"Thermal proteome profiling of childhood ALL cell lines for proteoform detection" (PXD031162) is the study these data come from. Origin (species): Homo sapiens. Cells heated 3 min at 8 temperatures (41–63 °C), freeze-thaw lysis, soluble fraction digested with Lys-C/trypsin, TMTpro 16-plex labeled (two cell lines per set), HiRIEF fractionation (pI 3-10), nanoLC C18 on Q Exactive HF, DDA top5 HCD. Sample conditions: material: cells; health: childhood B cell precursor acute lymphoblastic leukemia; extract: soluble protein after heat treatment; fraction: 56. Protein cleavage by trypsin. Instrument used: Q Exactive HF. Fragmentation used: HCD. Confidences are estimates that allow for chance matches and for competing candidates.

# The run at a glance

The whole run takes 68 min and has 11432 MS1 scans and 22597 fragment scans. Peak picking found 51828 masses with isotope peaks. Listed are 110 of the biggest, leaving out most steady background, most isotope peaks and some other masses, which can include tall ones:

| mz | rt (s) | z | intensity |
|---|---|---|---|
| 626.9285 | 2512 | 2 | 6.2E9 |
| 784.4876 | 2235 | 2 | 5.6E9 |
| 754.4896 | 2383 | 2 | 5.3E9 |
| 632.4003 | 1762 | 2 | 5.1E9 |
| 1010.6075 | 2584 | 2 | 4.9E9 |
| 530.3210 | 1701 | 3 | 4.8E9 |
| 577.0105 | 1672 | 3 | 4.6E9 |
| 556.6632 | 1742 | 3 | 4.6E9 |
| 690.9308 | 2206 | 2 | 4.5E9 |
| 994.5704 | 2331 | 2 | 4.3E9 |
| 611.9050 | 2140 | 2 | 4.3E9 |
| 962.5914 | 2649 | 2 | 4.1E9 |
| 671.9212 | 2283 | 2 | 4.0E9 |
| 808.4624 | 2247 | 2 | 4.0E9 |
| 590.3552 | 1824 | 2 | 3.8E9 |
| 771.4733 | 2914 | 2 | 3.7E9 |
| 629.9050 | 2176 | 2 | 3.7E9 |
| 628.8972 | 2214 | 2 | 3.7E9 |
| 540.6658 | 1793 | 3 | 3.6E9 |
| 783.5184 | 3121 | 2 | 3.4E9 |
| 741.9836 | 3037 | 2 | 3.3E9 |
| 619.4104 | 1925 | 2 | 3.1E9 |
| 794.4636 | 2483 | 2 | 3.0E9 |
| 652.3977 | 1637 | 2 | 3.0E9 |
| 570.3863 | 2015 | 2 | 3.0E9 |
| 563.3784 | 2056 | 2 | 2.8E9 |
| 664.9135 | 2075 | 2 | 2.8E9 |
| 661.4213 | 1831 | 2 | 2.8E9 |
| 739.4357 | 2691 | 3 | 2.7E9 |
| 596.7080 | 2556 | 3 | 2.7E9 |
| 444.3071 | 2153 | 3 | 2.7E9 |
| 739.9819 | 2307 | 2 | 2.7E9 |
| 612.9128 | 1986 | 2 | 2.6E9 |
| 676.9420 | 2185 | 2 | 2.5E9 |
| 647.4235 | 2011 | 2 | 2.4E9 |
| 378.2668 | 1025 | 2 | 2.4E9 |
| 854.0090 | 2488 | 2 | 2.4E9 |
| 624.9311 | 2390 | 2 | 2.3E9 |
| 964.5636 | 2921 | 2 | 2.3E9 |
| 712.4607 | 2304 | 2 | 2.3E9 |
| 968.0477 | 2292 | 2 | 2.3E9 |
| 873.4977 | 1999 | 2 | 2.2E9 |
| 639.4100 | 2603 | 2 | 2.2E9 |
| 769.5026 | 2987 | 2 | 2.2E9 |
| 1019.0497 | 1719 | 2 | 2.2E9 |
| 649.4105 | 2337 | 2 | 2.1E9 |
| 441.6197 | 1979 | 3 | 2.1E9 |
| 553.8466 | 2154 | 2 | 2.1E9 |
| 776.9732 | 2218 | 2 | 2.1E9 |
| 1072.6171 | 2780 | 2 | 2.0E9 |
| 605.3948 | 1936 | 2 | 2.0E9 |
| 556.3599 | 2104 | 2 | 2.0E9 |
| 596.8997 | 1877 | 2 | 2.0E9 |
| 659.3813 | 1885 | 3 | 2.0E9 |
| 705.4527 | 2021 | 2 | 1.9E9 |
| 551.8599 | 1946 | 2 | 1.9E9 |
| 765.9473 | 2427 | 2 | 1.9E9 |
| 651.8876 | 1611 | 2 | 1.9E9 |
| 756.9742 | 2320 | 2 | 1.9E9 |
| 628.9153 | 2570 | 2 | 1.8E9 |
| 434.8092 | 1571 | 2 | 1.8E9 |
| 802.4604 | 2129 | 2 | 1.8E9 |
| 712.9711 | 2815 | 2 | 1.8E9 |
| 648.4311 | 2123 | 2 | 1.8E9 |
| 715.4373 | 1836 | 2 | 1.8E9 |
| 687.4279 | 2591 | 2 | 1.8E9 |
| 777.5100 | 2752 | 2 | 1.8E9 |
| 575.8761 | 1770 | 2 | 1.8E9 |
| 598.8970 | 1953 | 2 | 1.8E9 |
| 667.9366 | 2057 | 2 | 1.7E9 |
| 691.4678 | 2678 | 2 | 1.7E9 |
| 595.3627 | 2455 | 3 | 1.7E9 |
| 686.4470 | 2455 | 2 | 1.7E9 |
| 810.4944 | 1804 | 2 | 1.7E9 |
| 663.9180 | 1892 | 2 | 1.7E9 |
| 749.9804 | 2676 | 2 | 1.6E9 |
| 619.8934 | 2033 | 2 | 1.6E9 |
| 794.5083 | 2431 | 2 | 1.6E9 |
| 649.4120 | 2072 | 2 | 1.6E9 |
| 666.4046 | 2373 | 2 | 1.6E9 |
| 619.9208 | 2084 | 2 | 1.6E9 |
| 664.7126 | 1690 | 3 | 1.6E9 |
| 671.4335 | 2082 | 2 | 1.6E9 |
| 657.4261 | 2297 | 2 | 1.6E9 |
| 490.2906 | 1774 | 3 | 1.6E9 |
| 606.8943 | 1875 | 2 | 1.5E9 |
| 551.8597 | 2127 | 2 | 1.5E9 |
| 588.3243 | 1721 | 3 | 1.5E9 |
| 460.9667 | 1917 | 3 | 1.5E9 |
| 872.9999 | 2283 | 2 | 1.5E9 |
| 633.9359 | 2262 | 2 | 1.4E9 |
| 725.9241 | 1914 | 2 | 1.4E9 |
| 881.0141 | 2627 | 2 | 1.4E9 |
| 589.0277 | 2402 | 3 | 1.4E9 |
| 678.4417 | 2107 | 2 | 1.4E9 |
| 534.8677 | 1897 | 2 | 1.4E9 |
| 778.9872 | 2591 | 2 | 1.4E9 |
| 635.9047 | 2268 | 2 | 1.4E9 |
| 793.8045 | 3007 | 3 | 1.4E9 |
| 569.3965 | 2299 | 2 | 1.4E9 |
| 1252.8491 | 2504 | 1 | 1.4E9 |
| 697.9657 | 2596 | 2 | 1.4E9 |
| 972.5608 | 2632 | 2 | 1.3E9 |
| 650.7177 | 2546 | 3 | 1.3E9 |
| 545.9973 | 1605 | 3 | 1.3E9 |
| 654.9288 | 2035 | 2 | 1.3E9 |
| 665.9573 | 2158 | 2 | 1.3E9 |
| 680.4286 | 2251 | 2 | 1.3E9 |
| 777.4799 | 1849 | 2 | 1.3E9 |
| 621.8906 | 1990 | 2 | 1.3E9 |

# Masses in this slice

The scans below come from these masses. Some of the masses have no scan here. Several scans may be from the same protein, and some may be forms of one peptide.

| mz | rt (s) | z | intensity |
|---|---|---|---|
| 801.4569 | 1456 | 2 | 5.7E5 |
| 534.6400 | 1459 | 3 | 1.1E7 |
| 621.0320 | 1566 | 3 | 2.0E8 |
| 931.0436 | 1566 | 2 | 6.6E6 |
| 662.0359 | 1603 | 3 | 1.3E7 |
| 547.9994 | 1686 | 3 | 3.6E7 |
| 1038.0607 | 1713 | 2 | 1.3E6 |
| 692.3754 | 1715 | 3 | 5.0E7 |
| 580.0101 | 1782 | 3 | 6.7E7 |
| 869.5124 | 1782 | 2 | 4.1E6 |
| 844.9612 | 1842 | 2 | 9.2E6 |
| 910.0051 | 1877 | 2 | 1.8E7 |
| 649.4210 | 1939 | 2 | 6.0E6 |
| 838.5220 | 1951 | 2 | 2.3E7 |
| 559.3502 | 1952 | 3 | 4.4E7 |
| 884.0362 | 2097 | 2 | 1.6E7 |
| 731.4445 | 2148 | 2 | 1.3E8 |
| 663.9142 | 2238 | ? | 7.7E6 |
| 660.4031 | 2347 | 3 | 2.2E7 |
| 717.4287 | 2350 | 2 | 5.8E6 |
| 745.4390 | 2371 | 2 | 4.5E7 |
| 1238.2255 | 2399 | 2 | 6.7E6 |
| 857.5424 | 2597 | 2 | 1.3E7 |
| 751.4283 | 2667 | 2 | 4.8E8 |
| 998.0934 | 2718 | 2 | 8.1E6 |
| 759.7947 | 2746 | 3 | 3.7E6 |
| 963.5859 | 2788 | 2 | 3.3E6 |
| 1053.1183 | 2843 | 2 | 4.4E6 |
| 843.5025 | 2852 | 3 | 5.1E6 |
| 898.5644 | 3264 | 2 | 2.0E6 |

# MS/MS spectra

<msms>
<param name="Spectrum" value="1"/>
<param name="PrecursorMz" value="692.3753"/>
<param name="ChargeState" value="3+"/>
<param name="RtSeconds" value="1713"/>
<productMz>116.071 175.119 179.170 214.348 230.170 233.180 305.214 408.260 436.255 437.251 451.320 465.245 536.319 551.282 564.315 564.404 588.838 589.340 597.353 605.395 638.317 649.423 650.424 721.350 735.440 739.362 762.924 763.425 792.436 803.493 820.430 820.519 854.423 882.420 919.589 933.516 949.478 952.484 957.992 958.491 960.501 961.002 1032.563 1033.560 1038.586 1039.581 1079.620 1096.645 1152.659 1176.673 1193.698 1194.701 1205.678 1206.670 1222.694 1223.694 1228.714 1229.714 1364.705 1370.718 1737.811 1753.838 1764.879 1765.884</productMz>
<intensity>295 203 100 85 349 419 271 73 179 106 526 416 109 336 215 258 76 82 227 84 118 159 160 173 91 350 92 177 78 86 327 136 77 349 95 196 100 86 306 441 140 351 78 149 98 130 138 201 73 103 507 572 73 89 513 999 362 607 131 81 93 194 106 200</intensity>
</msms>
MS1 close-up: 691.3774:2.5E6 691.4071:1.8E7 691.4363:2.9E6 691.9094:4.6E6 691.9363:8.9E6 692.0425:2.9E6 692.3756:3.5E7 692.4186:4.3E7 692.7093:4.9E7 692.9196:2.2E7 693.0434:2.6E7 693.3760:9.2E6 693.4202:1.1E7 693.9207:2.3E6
Rank 1: [TMTpro]-MDSTE[Methyl]PPYSQK[TMTpro]R[Methyl] (90%)
Source protein: Elongation factor 1-alpha 1 (EEF1A1, P68104) (or a close relative)
Annotation:
mz,ion
1096.645,y6
1193.698,y7
597.353,y7^2
762.924,y10^2
820.430,y11^2
436.255,b1
551.282,b2
638.317,b3
739.362,b4
882.420,b5
1079.620,y6-NH3
1176.673,y7-NH3
588.838,y7-NH3^2
721.350,b4-H2O
408.260,a1
854.423,a5
305.214,tag ion
589.340,y7-NH3^2 iso1
1194.701,y7 iso1

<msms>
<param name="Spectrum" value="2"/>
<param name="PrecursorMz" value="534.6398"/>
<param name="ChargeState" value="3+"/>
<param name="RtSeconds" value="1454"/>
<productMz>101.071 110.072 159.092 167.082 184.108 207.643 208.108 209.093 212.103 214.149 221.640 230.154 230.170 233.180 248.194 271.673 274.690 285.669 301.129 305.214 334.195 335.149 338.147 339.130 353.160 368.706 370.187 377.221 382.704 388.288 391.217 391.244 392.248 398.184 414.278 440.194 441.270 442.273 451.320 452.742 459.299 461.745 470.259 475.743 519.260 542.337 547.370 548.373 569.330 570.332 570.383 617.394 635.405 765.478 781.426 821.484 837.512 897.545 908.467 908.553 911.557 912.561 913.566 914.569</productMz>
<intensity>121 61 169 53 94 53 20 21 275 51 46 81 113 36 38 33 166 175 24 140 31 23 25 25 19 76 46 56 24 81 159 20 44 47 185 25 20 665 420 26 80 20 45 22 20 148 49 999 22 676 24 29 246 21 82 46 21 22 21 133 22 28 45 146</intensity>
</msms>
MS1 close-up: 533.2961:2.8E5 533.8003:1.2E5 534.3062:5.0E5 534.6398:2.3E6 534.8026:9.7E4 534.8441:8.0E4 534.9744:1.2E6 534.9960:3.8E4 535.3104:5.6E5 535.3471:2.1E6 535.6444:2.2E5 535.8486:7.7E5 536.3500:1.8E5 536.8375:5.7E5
Rank 1: [TMTpro]-HQPNWSPK[TMTpro] (99%)
Source protein: Adenosine deaminase (ADA, P00813)
Annotation:
mz,ion
451.320,y1
548.373,y2
274.690,y2^2
635.405,y3
821.484,y4
442.273,b1
221.640,b1^2
570.332,b2
285.669,b2^2
334.195,b3^2
781.426,b4
391.217,b4^2
617.394,y3-H2O
382.704,b4-NH3^2
475.743,b5-NH3^2
519.260,b6-NH3^2
414.278,a1
542.337,a2
184.108,internal PN-CO
212.103,internal PN
301.129,internal NW
398.184,internal PNW
101.071,immonium Q
110.072,immonium H
159.092,immonium W
305.214,tag ion

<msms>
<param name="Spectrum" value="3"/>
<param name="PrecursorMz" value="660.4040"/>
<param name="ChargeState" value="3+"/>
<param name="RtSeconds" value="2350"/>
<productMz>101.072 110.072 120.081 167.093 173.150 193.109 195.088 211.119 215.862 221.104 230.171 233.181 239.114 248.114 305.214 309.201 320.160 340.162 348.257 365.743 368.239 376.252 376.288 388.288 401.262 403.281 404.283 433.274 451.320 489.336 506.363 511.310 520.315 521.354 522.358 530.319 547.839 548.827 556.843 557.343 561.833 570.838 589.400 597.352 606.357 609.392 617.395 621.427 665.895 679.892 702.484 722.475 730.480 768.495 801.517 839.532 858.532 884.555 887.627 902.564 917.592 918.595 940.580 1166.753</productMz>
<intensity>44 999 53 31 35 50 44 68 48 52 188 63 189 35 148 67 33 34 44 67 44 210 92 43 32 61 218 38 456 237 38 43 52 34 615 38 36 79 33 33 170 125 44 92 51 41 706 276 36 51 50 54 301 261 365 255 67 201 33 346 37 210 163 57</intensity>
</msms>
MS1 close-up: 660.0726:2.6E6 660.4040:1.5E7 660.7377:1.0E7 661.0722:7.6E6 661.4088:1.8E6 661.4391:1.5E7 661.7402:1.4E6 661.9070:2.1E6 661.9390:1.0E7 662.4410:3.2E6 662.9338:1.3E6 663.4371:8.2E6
Rank 1: [TMTpro]-ALQIATHTAFVAK[TMTpro] (99%)
Source protein: Lamina-associated polypeptide 2, isoform alpha (TMPO, P42166)
Annotation:
mz,ion
451.320,y1
522.358,y2
621.427,y3
768.495,y4
839.532,y5
940.580,y6
376.252,b1
489.336,b2
617.395,b3
730.480,b4
801.517,b5
902.564,b6
520.315,b7^2
570.838,b8^2
606.357,b9^2
679.892,b10^2
530.319,y7-H2O^2
884.555,b6-H2O
511.310,b7-H2O^2
561.833,b8-H2O^2
597.352,b9-H2O^2
348.257,a1
589.400,a3
702.484,a4
211.119,internal TH-CO
221.104,internal TH-H2O
239.114,internal TH
320.160,internal TAF
340.162,internal THT
101.072,immonium Q
110.072,immonium H
120.081,immonium F
305.214,tag ion

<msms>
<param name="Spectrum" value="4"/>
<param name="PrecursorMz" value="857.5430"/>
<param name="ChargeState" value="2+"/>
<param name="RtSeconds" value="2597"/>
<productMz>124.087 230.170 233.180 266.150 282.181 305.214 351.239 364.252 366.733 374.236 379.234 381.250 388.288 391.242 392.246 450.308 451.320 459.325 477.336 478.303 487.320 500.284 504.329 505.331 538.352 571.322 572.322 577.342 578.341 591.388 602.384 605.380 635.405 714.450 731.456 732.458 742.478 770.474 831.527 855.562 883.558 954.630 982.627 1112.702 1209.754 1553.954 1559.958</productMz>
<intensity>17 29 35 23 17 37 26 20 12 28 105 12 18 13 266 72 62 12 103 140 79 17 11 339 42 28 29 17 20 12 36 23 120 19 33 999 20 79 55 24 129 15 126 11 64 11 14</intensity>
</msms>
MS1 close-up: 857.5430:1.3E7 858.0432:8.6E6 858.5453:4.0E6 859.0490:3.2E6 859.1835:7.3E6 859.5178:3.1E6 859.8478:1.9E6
Rank 1: [TMTpro]-SLPPALVPPSK[TMTpro] (99%)
Source protein: Epidermal growth factor receptor substrate 15 (EPS15, P42566)
Annotation:
mz,ion
451.320,y1
538.352,y2
635.405,y3
732.458,y4
831.527,y5
1112.702,y8
1209.754,y9
605.380,y9^2
392.246,b1
505.331,b2
602.384,b3
770.474,b5
883.558,b6
982.627,b7
714.450,y4-H2O
487.320,b2-H2O
364.252,a1
477.336,a2
742.478,a5
855.562,a6
954.630,a7
266.150,internal PPA
282.181,internal PAL
379.234,internal LPPA
381.250,internal PALV
478.303,internal PPALV
305.214,tag ion

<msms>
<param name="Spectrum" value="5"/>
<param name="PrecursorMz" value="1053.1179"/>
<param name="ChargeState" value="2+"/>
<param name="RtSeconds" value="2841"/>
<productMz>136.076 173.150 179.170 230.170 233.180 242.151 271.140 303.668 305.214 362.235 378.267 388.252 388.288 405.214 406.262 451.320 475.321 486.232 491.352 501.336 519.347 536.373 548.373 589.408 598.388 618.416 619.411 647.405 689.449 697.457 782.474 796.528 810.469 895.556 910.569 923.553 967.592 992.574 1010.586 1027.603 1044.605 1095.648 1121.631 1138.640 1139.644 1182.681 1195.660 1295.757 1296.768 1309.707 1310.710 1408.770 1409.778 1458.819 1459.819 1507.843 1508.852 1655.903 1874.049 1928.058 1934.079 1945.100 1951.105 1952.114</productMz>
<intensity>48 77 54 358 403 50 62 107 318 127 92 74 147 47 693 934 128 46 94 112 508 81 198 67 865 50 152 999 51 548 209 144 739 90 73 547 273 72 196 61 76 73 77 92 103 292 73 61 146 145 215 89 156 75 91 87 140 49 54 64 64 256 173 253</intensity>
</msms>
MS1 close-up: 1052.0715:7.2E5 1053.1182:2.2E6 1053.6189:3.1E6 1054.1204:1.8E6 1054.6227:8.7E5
Rank 1: [TMTpro]-TLQYLSQGNVVFK[TMTpro] (99%)
Source protein: Small ribosomal subunit protein mS25 (MRPS25, P82663)
Annotation:
mz,ion
451.320,y1
598.388,y2
697.457,y3
796.528,y4
910.569,y5
967.592,y6
1095.648,y7
1182.681,y8
1295.757,y9
1458.819,y10
406.262,b1
519.347,b2
647.405,b3
810.469,b4
923.553,b5
1010.586,b6
1138.640,b7
1195.660,b8
1309.707,b9
1408.770,b10
1507.843,b11
501.336,b2-H2O
992.574,b6-H2O
378.267,a1
491.352,a2
619.411,a3
782.474,a4
895.556,a5
1044.605,prec-NH3^2
242.151,internal LQ
271.140,internal GNV
405.214,internal LQY
136.076,immonium Y
305.214,tag ion
1139.644,b7 iso1
1310.710,b9 iso1
1459.819,y10 iso1
1508.852,b11 iso1

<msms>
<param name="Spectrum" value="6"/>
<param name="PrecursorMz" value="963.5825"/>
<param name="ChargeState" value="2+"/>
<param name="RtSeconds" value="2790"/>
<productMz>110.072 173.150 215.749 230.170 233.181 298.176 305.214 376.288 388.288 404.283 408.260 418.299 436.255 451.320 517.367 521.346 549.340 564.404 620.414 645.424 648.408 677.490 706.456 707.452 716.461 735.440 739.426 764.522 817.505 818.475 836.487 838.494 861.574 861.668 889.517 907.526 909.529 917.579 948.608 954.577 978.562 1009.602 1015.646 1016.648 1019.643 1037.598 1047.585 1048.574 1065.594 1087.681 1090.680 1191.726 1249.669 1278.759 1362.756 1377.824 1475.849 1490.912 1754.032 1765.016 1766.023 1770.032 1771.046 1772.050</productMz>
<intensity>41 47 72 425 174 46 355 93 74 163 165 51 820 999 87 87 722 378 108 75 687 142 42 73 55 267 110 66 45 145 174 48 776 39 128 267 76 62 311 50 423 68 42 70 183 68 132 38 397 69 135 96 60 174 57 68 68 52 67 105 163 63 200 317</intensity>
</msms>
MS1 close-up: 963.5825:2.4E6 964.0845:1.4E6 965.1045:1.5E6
Rank 1: [TMTpro]-MLVSTAASPSLIK[TMTpro] (99%)
Source protein: Lamina-associated polypeptide 2, isoform alpha (TMPO, P42166)
Annotation:
mz,ion
451.320,y1
564.404,y2
677.490,y3
764.522,y4
861.574,y5
948.608,y6
1019.643,y7
1090.680,y8
1191.726,y9
1278.759,y10
1377.824,y11
1490.912,y12
436.255,b1
549.340,b2
648.408,b3
735.440,b4
836.487,b5
907.526,b6
978.562,b7
1065.594,b8
1249.669,b10
1362.756,b11
1475.849,b12
818.475,b5-H2O
889.517,b6-H2O
1047.585,b8-H2O
408.260,a1
521.346,a2
620.414,a3
1037.598,a8
954.577,prec-H2O^2
298.176,internal PSL
305.214,tag ion

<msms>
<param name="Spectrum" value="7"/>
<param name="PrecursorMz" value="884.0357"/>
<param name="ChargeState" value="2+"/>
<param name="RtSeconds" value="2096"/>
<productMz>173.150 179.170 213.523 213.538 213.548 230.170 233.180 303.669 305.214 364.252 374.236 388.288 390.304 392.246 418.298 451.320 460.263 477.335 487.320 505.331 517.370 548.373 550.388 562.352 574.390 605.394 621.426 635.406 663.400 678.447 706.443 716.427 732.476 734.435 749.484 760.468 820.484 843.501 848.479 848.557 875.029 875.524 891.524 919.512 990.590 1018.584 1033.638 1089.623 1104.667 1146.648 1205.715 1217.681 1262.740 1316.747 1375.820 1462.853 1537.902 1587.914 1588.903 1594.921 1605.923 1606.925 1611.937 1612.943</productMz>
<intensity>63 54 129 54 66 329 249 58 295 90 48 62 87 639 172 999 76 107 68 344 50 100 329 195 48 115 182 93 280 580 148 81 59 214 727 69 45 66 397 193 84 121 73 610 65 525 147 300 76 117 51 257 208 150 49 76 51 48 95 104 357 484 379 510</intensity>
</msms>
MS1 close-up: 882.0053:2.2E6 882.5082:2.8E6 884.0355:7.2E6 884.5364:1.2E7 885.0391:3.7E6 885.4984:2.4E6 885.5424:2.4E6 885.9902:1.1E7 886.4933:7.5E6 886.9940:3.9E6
Rank 1: [TMTpro]-SIGTANAVAGAVK[TMTpro] (99%)
Source protein: Nuclear pore complex protein Nup160 (NUP160, Q12769)
Annotation:
mz,ion
451.320,y1
550.388,y2
621.426,y3
678.447,y4
749.484,y5
848.557,y6
1033.638,y8
1104.667,y9
1205.715,y10
1262.740,y11
1375.820,y12
392.246,b1
505.331,b2
562.352,b3
663.400,b4
734.435,b5
848.479,b6
919.512,b7
1018.584,b8
1089.623,b9
1146.648,b10
1217.681,b11
1316.747,b12
487.320,b2-H2O
716.427,b5-H2O
364.252,a1
477.335,a2
635.406,a4
706.443,a5
820.484,a6
891.524,a7
990.590,a8
875.029,prec-H2O^2
875.524,prec-NH3^2
305.214,tag ion

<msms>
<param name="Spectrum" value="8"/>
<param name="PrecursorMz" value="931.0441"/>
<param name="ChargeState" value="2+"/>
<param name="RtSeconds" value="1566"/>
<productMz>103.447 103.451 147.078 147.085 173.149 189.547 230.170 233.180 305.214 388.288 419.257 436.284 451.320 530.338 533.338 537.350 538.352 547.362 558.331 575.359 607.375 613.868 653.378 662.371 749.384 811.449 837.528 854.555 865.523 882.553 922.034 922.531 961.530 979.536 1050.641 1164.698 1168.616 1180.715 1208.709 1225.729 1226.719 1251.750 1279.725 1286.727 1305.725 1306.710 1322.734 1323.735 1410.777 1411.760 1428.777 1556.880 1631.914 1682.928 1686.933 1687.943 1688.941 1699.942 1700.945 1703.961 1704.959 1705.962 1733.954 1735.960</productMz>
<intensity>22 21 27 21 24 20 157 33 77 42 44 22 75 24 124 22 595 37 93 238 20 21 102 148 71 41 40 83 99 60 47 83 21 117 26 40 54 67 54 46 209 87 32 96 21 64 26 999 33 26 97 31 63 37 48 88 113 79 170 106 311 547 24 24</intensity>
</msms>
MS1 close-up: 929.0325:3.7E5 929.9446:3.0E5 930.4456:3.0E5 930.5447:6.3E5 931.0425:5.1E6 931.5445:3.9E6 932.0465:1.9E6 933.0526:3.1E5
Rank 1: [TMTpro]-NRPPLPAGTN[Deamidated]SK[TMTpro] (99%)
Source protein: Lamina-associated polypeptide 2, isoform alpha (TMPO, P42166)
Annotation:
mz,ion
451.320,y1
538.352,y2
653.378,y3
811.449,y5
979.536,y7
1286.727,y10
419.257,b1
575.359,b2
882.553,b5
1050.641,b7
1208.709,b9
1323.735,b10
662.371,b10^2
1410.777,b11
961.530,y7-H2O
558.331,b2-NH3
865.523,b5-NH3
1305.725,b10-H2O
1306.710,b10-NH3
547.362,a2
854.555,a5
1180.715,a9
922.034,prec-H2O^2
922.531,prec-NH3^2
305.214,tag ion

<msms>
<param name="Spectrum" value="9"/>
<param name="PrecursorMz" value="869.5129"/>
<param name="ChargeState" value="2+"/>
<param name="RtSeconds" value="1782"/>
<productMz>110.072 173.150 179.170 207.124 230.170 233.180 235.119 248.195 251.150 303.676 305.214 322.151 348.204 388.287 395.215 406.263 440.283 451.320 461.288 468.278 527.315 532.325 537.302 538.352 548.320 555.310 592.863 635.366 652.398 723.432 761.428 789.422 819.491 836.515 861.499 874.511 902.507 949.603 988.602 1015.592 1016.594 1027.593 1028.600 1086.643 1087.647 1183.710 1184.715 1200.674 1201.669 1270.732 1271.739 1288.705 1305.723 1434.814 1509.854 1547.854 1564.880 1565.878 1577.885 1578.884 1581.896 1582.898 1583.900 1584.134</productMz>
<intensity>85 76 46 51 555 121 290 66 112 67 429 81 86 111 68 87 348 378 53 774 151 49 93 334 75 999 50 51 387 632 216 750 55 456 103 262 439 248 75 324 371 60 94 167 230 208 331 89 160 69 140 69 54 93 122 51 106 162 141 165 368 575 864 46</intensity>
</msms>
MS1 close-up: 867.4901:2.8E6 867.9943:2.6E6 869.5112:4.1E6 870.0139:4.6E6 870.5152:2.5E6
Rank 1: [TMTpro]-YSPHLLANSK[TMTpro] (99%)
Source protein: Adenosine deaminase (ADA, P00813)
Annotation:
mz,ion
451.320,y1
538.352,y2
652.398,y3
723.432,y4
836.515,y5
949.603,y6
1183.710,y8
1270.732,y9
468.278,b1
555.310,b2
789.422,b4
902.507,b5
1015.592,b6
1200.674,b8
635.366,y3-NH3
819.491,y5-NH3
537.302,b2-H2O
440.283,a1
527.315,a2
761.428,a4
874.511,a5
207.124,internal PH-CO
235.119,internal PH
251.150,internal HL
322.151,internal SPH
348.204,internal PHL
461.288,internal PHLL
532.325,internal PHLLA
110.072,immonium H
305.214,tag ion
1016.594,b6 iso1

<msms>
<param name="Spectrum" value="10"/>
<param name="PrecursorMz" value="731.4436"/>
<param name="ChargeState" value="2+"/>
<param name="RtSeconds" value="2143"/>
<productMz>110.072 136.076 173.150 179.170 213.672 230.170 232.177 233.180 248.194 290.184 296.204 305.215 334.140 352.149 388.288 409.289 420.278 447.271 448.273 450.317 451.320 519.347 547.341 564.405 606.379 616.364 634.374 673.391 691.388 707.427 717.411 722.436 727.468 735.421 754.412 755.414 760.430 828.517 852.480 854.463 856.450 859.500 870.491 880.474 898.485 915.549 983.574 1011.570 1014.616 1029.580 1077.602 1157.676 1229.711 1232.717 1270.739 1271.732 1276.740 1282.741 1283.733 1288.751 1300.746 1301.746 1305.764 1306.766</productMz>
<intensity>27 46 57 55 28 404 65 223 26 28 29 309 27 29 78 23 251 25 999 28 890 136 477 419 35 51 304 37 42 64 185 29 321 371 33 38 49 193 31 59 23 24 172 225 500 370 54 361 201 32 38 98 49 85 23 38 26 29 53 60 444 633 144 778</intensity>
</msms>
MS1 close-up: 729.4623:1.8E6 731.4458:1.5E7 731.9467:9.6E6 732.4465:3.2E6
Rank 1: [TMTpro]-E[Methyl]VSTYIK[TMTpro] (90%)
Source protein: Elongation factor 1-alpha 1 (EEF1A1, P68104) (or a close relative)
Annotation:
mz,ion
451.320,y1
564.405,y2
727.468,y3
828.517,y4
915.549,y5
1014.616,y6
448.273,b1
547.341,b2
634.374,b3
735.421,b4
898.485,b5
1011.570,b6
616.364,b3-H2O
717.411,b4-H2O
880.474,b5-H2O
420.278,a1
519.347,a2
606.379,a3
707.427,a4
870.491,a5
983.574,a6
722.436,prec-H2O^2
334.140,internal STY-H2O
352.149,internal STY
136.076,immonium Y
305.215,tag ion

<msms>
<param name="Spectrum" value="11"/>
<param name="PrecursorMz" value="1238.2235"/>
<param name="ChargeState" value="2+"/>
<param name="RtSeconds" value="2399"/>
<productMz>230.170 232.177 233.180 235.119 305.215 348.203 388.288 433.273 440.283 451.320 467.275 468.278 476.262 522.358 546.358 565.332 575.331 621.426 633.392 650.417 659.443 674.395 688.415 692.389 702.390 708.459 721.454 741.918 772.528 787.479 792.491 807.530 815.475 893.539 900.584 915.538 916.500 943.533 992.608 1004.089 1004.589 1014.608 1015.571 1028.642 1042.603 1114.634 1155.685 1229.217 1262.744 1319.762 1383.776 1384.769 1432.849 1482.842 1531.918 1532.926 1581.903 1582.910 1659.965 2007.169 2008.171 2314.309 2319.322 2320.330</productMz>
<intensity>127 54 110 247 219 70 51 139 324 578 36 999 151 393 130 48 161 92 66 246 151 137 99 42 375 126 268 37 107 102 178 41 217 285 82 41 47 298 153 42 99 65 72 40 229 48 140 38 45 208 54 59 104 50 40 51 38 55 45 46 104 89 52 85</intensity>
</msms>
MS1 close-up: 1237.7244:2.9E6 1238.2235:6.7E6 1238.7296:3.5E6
Rank 1: [TMTpro]-QLLLQQQQQQQVSGLK[TMTpro] (90%)
Source protein: Forkhead box protein P1 (FOXP1, Q9H334)
Annotation:
mz,ion
451.320,y1
621.426,y3
708.459,y4
807.530,y5
1319.762,y9
433.273,b1
546.358,b2
659.443,b3
772.528,b4
900.584,b5
1028.642,b6
1229.217,prec-H2O^2
305.215,tag ion

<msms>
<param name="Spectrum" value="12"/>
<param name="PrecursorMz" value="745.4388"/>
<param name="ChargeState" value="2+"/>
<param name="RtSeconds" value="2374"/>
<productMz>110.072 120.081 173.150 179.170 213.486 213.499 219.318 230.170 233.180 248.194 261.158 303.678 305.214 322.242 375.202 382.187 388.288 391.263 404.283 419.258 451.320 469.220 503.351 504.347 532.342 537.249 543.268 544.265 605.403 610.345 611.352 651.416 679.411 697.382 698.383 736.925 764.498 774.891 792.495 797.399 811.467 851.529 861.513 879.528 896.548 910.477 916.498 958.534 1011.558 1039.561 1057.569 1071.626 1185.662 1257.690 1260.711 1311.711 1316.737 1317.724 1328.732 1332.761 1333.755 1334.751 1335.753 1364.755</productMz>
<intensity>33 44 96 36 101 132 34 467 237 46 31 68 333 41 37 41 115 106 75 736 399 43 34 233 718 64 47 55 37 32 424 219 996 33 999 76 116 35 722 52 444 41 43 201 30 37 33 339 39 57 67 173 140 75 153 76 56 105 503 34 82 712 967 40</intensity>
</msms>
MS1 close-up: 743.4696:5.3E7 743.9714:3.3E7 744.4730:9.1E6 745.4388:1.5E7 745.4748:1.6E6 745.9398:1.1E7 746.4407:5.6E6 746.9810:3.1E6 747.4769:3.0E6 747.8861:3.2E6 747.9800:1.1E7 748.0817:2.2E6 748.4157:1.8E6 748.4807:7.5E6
Rank 1: [TMTpro]-NLFISC[Carbamidomethyl]K[TMTpro] (99%)
Source protein: Lamina-associated polypeptide 2, isoform alpha (TMPO, P42166)
Annotation:
mz,ion
451.320,y1
611.352,y2
698.383,y3
811.467,y4
958.534,y5
1071.626,y6
419.258,b1
532.342,b2
679.411,b3
792.495,b4
879.528,b5
1039.561,b6
861.513,b5-H2O
391.263,a1
504.347,a2
651.416,a3
764.498,a4
851.529,a5
1011.558,a6
736.925,prec-NH3^2
261.158,internal LF
120.081,immonium F
305.214,tag ion

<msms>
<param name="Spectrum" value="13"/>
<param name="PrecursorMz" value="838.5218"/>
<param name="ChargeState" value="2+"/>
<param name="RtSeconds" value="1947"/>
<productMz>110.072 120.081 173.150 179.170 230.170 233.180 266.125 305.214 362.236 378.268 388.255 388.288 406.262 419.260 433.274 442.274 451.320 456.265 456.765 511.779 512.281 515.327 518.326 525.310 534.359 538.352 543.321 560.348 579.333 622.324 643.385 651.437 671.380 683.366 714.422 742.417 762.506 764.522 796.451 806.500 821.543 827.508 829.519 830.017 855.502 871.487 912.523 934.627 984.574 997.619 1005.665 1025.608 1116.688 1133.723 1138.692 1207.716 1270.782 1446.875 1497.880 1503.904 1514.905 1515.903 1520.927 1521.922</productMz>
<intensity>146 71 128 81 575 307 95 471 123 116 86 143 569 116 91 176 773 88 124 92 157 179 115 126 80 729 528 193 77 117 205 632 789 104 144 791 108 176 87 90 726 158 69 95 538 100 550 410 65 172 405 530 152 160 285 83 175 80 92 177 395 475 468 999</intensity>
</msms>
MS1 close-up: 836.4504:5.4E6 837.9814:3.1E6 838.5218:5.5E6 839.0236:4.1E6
Rank 1: [TMTpro]-THQALGILSK[TMTpro] (99%)
Source protein: Lamina-associated polypeptide 2, isoform alpha (TMPO, P42166)
Annotation:
mz,ion
451.320,y1
538.352,y2
651.437,y3
764.522,y4
821.543,y5
934.627,y6
1005.665,y7
1133.723,y8
1270.782,y9
406.262,b1
543.321,b2
671.380,b3
742.417,b4
855.502,b5
912.523,b6
456.765,b6^2
1025.608,b7
1138.692,b8
1116.688,y8-NH3
525.310,b2-H2O
1207.716,b9-H2O
378.268,a1
515.327,a2
643.385,a3
714.422,a4
827.508,a5
997.619,a7
829.519,prec-H2O^2
266.125,internal HQ
110.072,immonium H
305.214,tag ion
830.017,prec-H2O^2 iso1

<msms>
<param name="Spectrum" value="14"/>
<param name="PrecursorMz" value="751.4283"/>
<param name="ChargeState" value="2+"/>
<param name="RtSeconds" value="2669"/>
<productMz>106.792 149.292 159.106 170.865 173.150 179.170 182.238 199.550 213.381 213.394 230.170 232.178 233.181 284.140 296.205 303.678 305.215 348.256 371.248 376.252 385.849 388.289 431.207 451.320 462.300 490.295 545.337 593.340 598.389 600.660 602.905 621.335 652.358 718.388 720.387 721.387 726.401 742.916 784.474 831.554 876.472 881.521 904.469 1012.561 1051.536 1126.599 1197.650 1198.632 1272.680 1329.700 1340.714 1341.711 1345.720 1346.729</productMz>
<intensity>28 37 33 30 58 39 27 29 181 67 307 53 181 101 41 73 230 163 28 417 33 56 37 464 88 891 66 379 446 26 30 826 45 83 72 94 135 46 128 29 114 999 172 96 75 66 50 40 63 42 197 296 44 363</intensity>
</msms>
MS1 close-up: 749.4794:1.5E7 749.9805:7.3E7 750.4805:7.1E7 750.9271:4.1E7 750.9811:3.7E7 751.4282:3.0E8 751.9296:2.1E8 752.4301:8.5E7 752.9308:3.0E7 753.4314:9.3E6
Rank 1: [TMTpro]-ANMPWFK[TMTpro] (99%)
Source protein: Elongation factor 1-alpha 1 (EEF1A1, P68104) (or a close relative)
Annotation:
mz,ion
451.320,y1
598.389,y2
784.474,y3
881.521,y4
1012.561,y5
1126.599,y6
376.252,b1
490.295,b2
621.335,b3
718.388,b4
904.469,b5
1051.536,b6
348.256,a1
462.300,a2
593.340,a3
876.472,a5
742.916,prec-NH3^2
284.140,internal PW
431.207,internal PWF
305.215,tag ion

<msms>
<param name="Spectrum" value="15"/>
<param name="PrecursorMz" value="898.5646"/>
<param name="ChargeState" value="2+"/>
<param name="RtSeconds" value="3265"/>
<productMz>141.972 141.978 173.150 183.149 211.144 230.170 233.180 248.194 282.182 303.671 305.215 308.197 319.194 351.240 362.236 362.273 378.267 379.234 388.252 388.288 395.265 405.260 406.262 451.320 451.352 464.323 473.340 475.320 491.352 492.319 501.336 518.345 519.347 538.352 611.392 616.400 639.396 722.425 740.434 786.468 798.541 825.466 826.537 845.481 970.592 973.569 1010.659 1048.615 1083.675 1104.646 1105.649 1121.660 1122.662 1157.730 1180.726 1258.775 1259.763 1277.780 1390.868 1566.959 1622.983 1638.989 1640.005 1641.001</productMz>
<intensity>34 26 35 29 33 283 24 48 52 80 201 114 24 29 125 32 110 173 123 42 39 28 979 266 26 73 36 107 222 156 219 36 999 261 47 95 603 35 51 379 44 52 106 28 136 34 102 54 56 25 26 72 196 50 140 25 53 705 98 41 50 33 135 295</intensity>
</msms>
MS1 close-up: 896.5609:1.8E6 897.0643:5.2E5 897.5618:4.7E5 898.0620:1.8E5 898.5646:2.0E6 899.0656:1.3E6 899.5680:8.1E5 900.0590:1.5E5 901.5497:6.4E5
Rank 1: [TMTpro]-TLPPLALFTSK[TMTpro] (99%)
Source protein: Cysteine sulfinic acid decarboxylase (CSAD, Q9Y600)
Annotation:
mz,ion
451.320,y1
538.352,y2
639.396,y3
786.468,y4
970.592,y6
1083.675,y7
1180.726,y8
1277.780,y9
1390.868,y10
406.262,b1
519.347,b2
616.400,b3
826.537,b5
1010.659,b7
1157.730,b8
1258.775,b9
1259.763,y9-H2O
501.336,b2-H2O
378.267,a1
491.352,a2
798.541,a5
183.149,internal LP-CO
211.144,internal LP
282.182,internal PLA
308.197,internal LPP
379.234,internal PPLA
395.265,internal PLAL
492.319,internal PPLAL
305.215,tag ion

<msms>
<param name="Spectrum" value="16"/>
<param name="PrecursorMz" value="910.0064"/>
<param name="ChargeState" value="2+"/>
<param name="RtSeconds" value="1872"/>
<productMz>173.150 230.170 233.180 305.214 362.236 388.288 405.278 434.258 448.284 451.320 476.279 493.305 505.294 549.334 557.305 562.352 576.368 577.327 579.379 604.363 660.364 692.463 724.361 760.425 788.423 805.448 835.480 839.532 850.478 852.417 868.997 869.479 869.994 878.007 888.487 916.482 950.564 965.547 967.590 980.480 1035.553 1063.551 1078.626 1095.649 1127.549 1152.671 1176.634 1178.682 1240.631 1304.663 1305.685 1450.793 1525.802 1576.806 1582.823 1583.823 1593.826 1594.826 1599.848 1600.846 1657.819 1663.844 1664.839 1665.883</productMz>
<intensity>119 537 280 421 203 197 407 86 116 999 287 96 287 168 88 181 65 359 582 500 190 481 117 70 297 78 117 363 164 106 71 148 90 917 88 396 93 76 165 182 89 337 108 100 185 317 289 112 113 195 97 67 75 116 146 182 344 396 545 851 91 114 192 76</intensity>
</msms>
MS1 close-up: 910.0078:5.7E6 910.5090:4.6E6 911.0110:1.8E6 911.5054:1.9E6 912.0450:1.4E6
Rank 1: [TMTpro]-GNTM[Oxidation]QQFLQK[TMTpro] (99%)
Source protein: Protein FAM50A (FAM50A, Q14320)
Annotation:
mz,ion
451.320,y1
579.379,y2
692.463,y3
839.532,y4
967.590,y5
1095.649,y6
362.236,b1
476.279,b2
577.327,b3
724.361,b4
852.417,b5
980.480,b6
1127.549,b7
1240.631,b8
562.352,y2-NH3
950.564,y5-NH3
1078.626,y6-NH3
1178.682,y7-CH4SO
660.364,b4-CH4SO
788.423,b5-CH4SO
916.482,b6-CH4SO
1063.551,b7-CH4SO
1176.634,b8-CH4SO
448.284,a2
549.334,a3
878.007,prec-CH4SO^2
305.214,tag ion

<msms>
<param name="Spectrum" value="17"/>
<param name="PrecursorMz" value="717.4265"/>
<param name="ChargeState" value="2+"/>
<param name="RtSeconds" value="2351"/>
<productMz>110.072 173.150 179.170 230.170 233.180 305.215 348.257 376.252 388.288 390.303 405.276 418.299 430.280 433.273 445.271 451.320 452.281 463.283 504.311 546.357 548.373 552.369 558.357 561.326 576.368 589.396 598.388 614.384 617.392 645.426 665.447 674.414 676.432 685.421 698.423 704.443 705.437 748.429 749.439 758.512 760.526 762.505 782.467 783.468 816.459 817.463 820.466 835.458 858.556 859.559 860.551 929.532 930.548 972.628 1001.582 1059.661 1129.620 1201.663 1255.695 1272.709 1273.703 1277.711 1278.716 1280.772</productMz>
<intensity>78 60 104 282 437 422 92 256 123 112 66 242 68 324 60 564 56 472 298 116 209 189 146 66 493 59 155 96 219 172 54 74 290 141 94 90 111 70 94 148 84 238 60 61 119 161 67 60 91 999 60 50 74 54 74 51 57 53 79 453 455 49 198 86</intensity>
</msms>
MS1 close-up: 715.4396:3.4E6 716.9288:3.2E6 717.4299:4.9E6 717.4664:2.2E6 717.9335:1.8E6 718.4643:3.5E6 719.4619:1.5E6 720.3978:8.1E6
Rank 1: [TMTpro]-QAIMSFK[TMTpro] as its M+1 isotope (90%); alternatively [TMTpro]-AQIMAYK[TMTpro] as its M+1 isotope (10%)
More than one peptide fits the precursor and some of the fragments.
Source protein: Dymeclin (DYM, Q7RTS9)
Annotation, taking the likeliest candidate:
mz,ion
451.320,y1
598.388,y2
685.421,y3
816.459,y4
929.532,y5
433.273,b1
504.311,b2
617.392,b3
748.429,b4
835.458,b5
817.463,b5-H2O
405.276,a1
589.396,a3
305.215,tag ion
749.439,b4 iso1

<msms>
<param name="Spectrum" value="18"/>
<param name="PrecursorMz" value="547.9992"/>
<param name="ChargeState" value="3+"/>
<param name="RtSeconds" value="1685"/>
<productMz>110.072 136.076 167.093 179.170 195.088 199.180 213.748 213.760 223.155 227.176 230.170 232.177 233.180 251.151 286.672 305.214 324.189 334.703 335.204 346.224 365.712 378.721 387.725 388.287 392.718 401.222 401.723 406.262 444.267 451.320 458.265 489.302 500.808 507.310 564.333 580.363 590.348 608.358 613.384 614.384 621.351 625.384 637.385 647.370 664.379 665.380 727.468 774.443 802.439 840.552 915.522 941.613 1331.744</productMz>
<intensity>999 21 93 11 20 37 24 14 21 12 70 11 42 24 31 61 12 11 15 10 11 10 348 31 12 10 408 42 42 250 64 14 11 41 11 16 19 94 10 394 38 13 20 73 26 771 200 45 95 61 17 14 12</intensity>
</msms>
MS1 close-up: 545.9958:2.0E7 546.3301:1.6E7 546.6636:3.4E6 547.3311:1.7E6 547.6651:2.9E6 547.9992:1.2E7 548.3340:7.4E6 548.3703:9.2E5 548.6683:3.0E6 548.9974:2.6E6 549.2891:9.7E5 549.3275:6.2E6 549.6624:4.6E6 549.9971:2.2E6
Rank 1: [TMTpro]-TTTGHLIYK[TMTpro] (99%)
Source protein: Elongation factor 1-alpha 1 (EEF1A1, P68104) (or a close relative)
Annotation:
mz,ion
451.320,y1
614.384,y2
727.468,y3
840.552,y4
406.262,b1
507.310,b2
608.358,b3
665.380,b4
802.439,b5
401.723,b5^2
915.522,b6
458.265,b6^2
590.348,b3-H2O
647.370,b4-H2O
392.718,b5-H2O^2
580.363,a3
637.385,a4
774.443,a5
167.093,internal GH-CO
195.088,internal GH
199.180,internal LI-CO
223.155,internal HL-CO
227.176,internal LI
251.151,internal HL
110.072,immonium H
136.076,immonium Y
305.214,tag ion

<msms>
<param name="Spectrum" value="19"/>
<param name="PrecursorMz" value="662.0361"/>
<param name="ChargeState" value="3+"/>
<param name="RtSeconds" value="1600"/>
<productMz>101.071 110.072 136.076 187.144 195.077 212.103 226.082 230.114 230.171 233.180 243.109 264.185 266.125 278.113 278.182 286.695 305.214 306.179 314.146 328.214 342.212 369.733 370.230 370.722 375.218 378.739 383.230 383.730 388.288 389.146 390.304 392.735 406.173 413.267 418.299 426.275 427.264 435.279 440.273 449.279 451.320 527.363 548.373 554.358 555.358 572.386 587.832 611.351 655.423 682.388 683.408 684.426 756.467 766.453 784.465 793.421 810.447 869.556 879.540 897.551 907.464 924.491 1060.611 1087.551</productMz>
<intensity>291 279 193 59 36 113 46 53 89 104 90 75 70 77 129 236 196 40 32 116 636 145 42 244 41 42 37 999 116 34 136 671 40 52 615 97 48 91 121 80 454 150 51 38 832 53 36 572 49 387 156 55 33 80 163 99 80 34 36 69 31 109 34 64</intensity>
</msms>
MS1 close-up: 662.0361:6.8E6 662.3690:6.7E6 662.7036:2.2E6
Rank 1: [TMTpro]-LHQTIYNQAC[Carbamidomethyl]K[TMTpro] (99%)
Source protein: Integrator complex subunit 4 (INTS4, Q96HW7)
Annotation:
mz,ion
451.320,y1
611.351,y2
306.179,y2^2
682.388,y3
810.447,y4
924.491,y5
1087.551,y6
418.299,b1
555.358,b2
278.182,b2^2
342.212,b3^2
784.465,b4
392.735,b4^2
897.551,b5
449.279,b5^2
1060.611,b6
587.832,b7^2
793.421,y4-NH3
907.464,y5-NH3
766.453,b4-H2O
383.730,b4-H2O^2
879.540,b5-H2O
440.273,b5-H2O^2
390.304,a1
527.363,a2
655.423,a3
756.467,a4
869.556,a5
212.103,internal QT-H2O
230.114,internal QT
243.109,internal NQ
266.125,internal HQ
278.113,internal YN
314.146,internal NQA
406.173,internal YNQ
101.071,immonium Q
110.072,immonium H
136.076,immonium Y
305.214,tag ion

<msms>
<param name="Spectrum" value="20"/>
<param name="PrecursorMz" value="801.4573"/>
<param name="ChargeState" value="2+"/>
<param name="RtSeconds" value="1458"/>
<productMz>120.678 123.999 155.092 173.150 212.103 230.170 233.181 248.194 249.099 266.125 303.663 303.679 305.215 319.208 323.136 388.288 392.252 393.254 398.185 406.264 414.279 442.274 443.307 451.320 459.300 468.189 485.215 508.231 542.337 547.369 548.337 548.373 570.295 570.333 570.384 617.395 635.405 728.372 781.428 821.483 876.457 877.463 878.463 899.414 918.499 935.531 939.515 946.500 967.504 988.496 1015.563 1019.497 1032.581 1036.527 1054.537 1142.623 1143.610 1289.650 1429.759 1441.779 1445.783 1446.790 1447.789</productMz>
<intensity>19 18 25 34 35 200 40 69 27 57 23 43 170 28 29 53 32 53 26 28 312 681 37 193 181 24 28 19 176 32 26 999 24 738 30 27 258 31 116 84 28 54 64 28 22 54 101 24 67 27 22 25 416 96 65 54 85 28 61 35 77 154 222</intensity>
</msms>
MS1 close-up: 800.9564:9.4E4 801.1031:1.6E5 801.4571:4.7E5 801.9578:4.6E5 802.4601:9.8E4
Same neutral mass as scan 2, in a different charge state and at about the same time. Shared peaks include that scan's b1, b2, b4, y1, y2, y3 and y4.
Rank 1: [TMTpro]-HQPNWSPK[TMTpro] (99%)
Source protein: Adenosine deaminase (ADA, P00813)
Annotation:
mz,ion
451.320,y1
548.373,y2
635.405,y3
821.483,y4
935.531,y5
1032.581,y6
442.274,b1
570.333,b2
781.428,b4
967.504,b5
1054.537,b6
617.395,y3-H2O
918.499,y5-NH3
1015.563,y6-NH3
1142.623,y7-H2O
1143.610,y7-NH3
1036.527,b6-H2O
414.279,a1
542.337,a2
939.515,a5
212.103,internal PN
398.185,internal PNW
485.215,internal PNWS
305.215,tag ion

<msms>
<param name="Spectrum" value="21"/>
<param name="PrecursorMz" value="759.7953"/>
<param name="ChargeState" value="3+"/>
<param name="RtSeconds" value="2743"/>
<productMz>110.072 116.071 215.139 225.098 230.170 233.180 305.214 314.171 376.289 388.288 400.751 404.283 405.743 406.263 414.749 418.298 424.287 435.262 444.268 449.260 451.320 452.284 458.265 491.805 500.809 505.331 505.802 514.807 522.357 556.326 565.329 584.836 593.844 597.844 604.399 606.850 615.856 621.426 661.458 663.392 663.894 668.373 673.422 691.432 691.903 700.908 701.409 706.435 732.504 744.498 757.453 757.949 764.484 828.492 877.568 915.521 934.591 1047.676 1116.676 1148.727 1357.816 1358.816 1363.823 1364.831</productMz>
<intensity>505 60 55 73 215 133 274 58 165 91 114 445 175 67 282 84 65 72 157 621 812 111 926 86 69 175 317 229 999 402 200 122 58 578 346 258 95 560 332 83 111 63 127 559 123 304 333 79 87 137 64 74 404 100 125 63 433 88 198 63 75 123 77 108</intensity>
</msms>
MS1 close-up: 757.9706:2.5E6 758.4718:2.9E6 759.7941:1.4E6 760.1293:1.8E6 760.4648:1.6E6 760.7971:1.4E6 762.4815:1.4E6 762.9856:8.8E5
Rank 1: [TMTpro]-TVVSHSLTTLGLE[Methyl]VAK[TMTpro] (90%)
Source protein: Lamina-associated polypeptide 2, isoform alpha (TMPO, P42166)
Annotation:
mz,ion
451.320,y1
522.357,y2
621.426,y3
764.484,y4
877.568,y5
934.591,y6
1047.676,y7
1148.727,y8
406.263,b1
505.331,b2
604.399,b3
691.432,b4
828.492,b5
414.749,b5^2
915.521,b6
458.265,b6^2
514.807,b7^2
565.329,b8^2
615.856,b9^2
700.908,b11^2
757.453,b12^2
673.422,b4-H2O
405.743,b5-H2O^2
449.260,b6-H2O^2
505.802,b7-H2O^2
556.326,b8-H2O^2
606.850,b9-H2O^2
663.392,b10-H2O^2
691.903,b11-H2O^2
215.139,internal LT
225.098,internal SH
314.171,internal GLE[Methyl]
110.072,immonium H
305.214,tag ion
663.894,b10-H2O^2 iso1
701.409,b11^2 iso1
757.949,b12^2 iso1

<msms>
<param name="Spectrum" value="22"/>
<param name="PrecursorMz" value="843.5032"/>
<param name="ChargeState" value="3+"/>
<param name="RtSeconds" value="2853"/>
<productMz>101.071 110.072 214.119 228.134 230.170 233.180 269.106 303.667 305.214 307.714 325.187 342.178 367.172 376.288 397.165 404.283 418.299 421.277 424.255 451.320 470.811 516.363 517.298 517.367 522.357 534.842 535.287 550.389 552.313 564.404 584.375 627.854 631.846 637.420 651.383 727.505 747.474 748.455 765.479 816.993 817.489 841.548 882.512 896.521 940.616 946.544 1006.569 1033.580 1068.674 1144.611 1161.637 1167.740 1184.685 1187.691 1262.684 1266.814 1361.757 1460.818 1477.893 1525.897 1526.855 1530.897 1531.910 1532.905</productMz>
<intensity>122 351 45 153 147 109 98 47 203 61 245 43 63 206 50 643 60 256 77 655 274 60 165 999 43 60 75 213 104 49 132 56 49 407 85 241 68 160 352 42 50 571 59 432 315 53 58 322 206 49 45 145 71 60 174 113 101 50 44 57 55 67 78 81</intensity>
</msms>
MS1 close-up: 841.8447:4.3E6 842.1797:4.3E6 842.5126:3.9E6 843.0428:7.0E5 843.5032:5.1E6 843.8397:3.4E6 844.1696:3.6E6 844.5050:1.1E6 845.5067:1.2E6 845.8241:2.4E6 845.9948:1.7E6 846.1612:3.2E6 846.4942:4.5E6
Rank 1: [TMTpro]-VLPLNVQVVTQHMQSVK[TMTpro] (99%)
Source protein: DNA-binding protein RFX7 (RFX7, Q2KHR2)
Annotation:
mz,ion
451.320,y1
550.389,y2
637.420,y3
765.479,y4
896.521,y5
1033.580,y6
517.298,y6^2
1161.637,y7
1262.684,y8
631.846,y8^2
1361.757,y9
1460.818,y10
1006.569,y15^2
404.283,b1
517.367,b2
727.505,b4
841.548,b5
940.616,b6
1068.674,b7
1167.740,b8
1266.814,b9
816.993,b12^2
882.512,b13^2
946.544,b14^2
747.474,y4-H2O
748.455,y4-NH3
1144.611,y7-NH3
376.288,a1
214.119,internal NV
228.134,internal LN
269.106,internal HM
325.187,internal PLN
342.178,internal NVQ
367.172,internal TQH
397.165,internal QHM
424.255,internal PLNV
552.313,internal PLNVQ
651.383,internal PLNVQV
101.071,immonium Q
110.072,immonium H
305.214,tag ion
817.489,b12^2 iso1

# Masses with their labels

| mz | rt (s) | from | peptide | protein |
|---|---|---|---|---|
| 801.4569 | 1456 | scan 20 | [TMTpro]-HQPNWSPK[TMTpro] | ADA |
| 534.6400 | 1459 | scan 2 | [TMTpro]-HQPNWSPK[TMTpro] | ADA |
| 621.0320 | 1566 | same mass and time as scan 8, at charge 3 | [TMTpro]-NRPPLPAGTN[Deamidated]SK[TMTpro] | TMPO |
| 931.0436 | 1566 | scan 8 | [TMTpro]-NRPPLPAGTN[Deamidated]SK[TMTpro] | TMPO |
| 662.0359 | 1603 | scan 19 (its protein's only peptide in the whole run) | [TMTpro]-LHQTIYNQAC[Carbamidomethyl]K[TMTpro] | INTS4 (rests on one peptide) |
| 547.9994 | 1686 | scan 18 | [TMTpro]-TTTGHLIYK[TMTpro] | EEF1A1 (or a close relative) |
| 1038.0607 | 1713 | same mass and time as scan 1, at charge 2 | [TMTpro]-MDSTE[Methyl]PPYSQK[TMTpro]R[Methyl] | EEF1A1 (or a close relative) |
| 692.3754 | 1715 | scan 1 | [TMTpro]-MDSTE[Methyl]PPYSQK[TMTpro]R[Methyl] | EEF1A1 (or a close relative) |
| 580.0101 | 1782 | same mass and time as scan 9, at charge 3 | [TMTpro]-YSPHLLANSK[TMTpro] | ADA |
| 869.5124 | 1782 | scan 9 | [TMTpro]-YSPHLLANSK[TMTpro] | ADA |
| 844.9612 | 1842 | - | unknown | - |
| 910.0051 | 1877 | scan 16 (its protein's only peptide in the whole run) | [TMTpro]-GNTM[Oxidation]QQFLQK[TMTpro] | FAM50A (rests on one peptide) |
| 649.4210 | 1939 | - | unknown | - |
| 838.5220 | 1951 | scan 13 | [TMTpro]-THQALGILSK[TMTpro] | TMPO |
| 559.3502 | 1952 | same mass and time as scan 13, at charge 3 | [TMTpro]-THQALGILSK[TMTpro] | TMPO |
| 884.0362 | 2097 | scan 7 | [TMTpro]-SIGTANAVAGAVK[TMTpro] | NUP160 |
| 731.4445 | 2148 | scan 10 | [TMTpro]-E[Methyl]VSTYIK[TMTpro] | EEF1A1 (or a close relative) |
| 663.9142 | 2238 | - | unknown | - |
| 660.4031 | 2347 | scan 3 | [TMTpro]-ALQIATHTAFVAK[TMTpro] | TMPO |
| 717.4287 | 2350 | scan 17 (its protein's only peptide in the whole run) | [TMTpro]-QAIMSFK[TMTpro] as its M+1 isotope | DYM (rests on one peptide) |
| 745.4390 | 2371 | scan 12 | [TMTpro]-NLFISC[Carbamidomethyl]K[TMTpro] | TMPO |
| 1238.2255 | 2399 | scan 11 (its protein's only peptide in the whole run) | [TMTpro]-QLLLQQQQQQQVSGLK[TMTpro] | FOXP1 (rests on one peptide) |
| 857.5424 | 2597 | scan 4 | [TMTpro]-SLPPALVPPSK[TMTpro] | EPS15 |
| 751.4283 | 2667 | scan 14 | [TMTpro]-ANMPWFK[TMTpro] | EEF1A1 (or a close relative) |
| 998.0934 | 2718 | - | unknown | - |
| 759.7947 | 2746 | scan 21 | [TMTpro]-TVVSHSLTTLGLE[Methyl]VAK[TMTpro] | TMPO |
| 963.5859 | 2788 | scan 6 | [TMTpro]-MLVSTAASPSLIK[TMTpro] | TMPO |
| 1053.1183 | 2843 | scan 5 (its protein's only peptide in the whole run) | [TMTpro]-TLQYLSQGNVVFK[TMTpro] | MRPS25 (rests on one peptide) |
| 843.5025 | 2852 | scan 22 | [TMTpro]-VLPLNVQVVTQHMQSVK[TMTpro] | RFX7 |
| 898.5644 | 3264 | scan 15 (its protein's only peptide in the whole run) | [TMTpro]-TLPPLALFTSK[TMTpro] | CSAD (rests on one peptide) |

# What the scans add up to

- Scans 1, 10, 14 and 18: 4 peptides of Elongation factor 1-alpha 1 (EEF1A1, P68104). These scans cover residues 22-30, 155-166, 173-179 and 206-212 of its 462 residues. Each could also come from a close relative.
- Scans 2, 9 and 20: 2 peptides of Adenosine deaminase (ADA, P00813). These scans cover residues 102-111 and 157-164 of its 363 residues.
- Scans 3, 6, 8, 12, 13 and 21: 6 peptides of Lamina-associated polypeptide 2, isoform alpha (TMPO, P42166). These scans cover residues 49-60, 275-281, 303-315, 463-478, 579-591 and 611-620 of its 694 residues.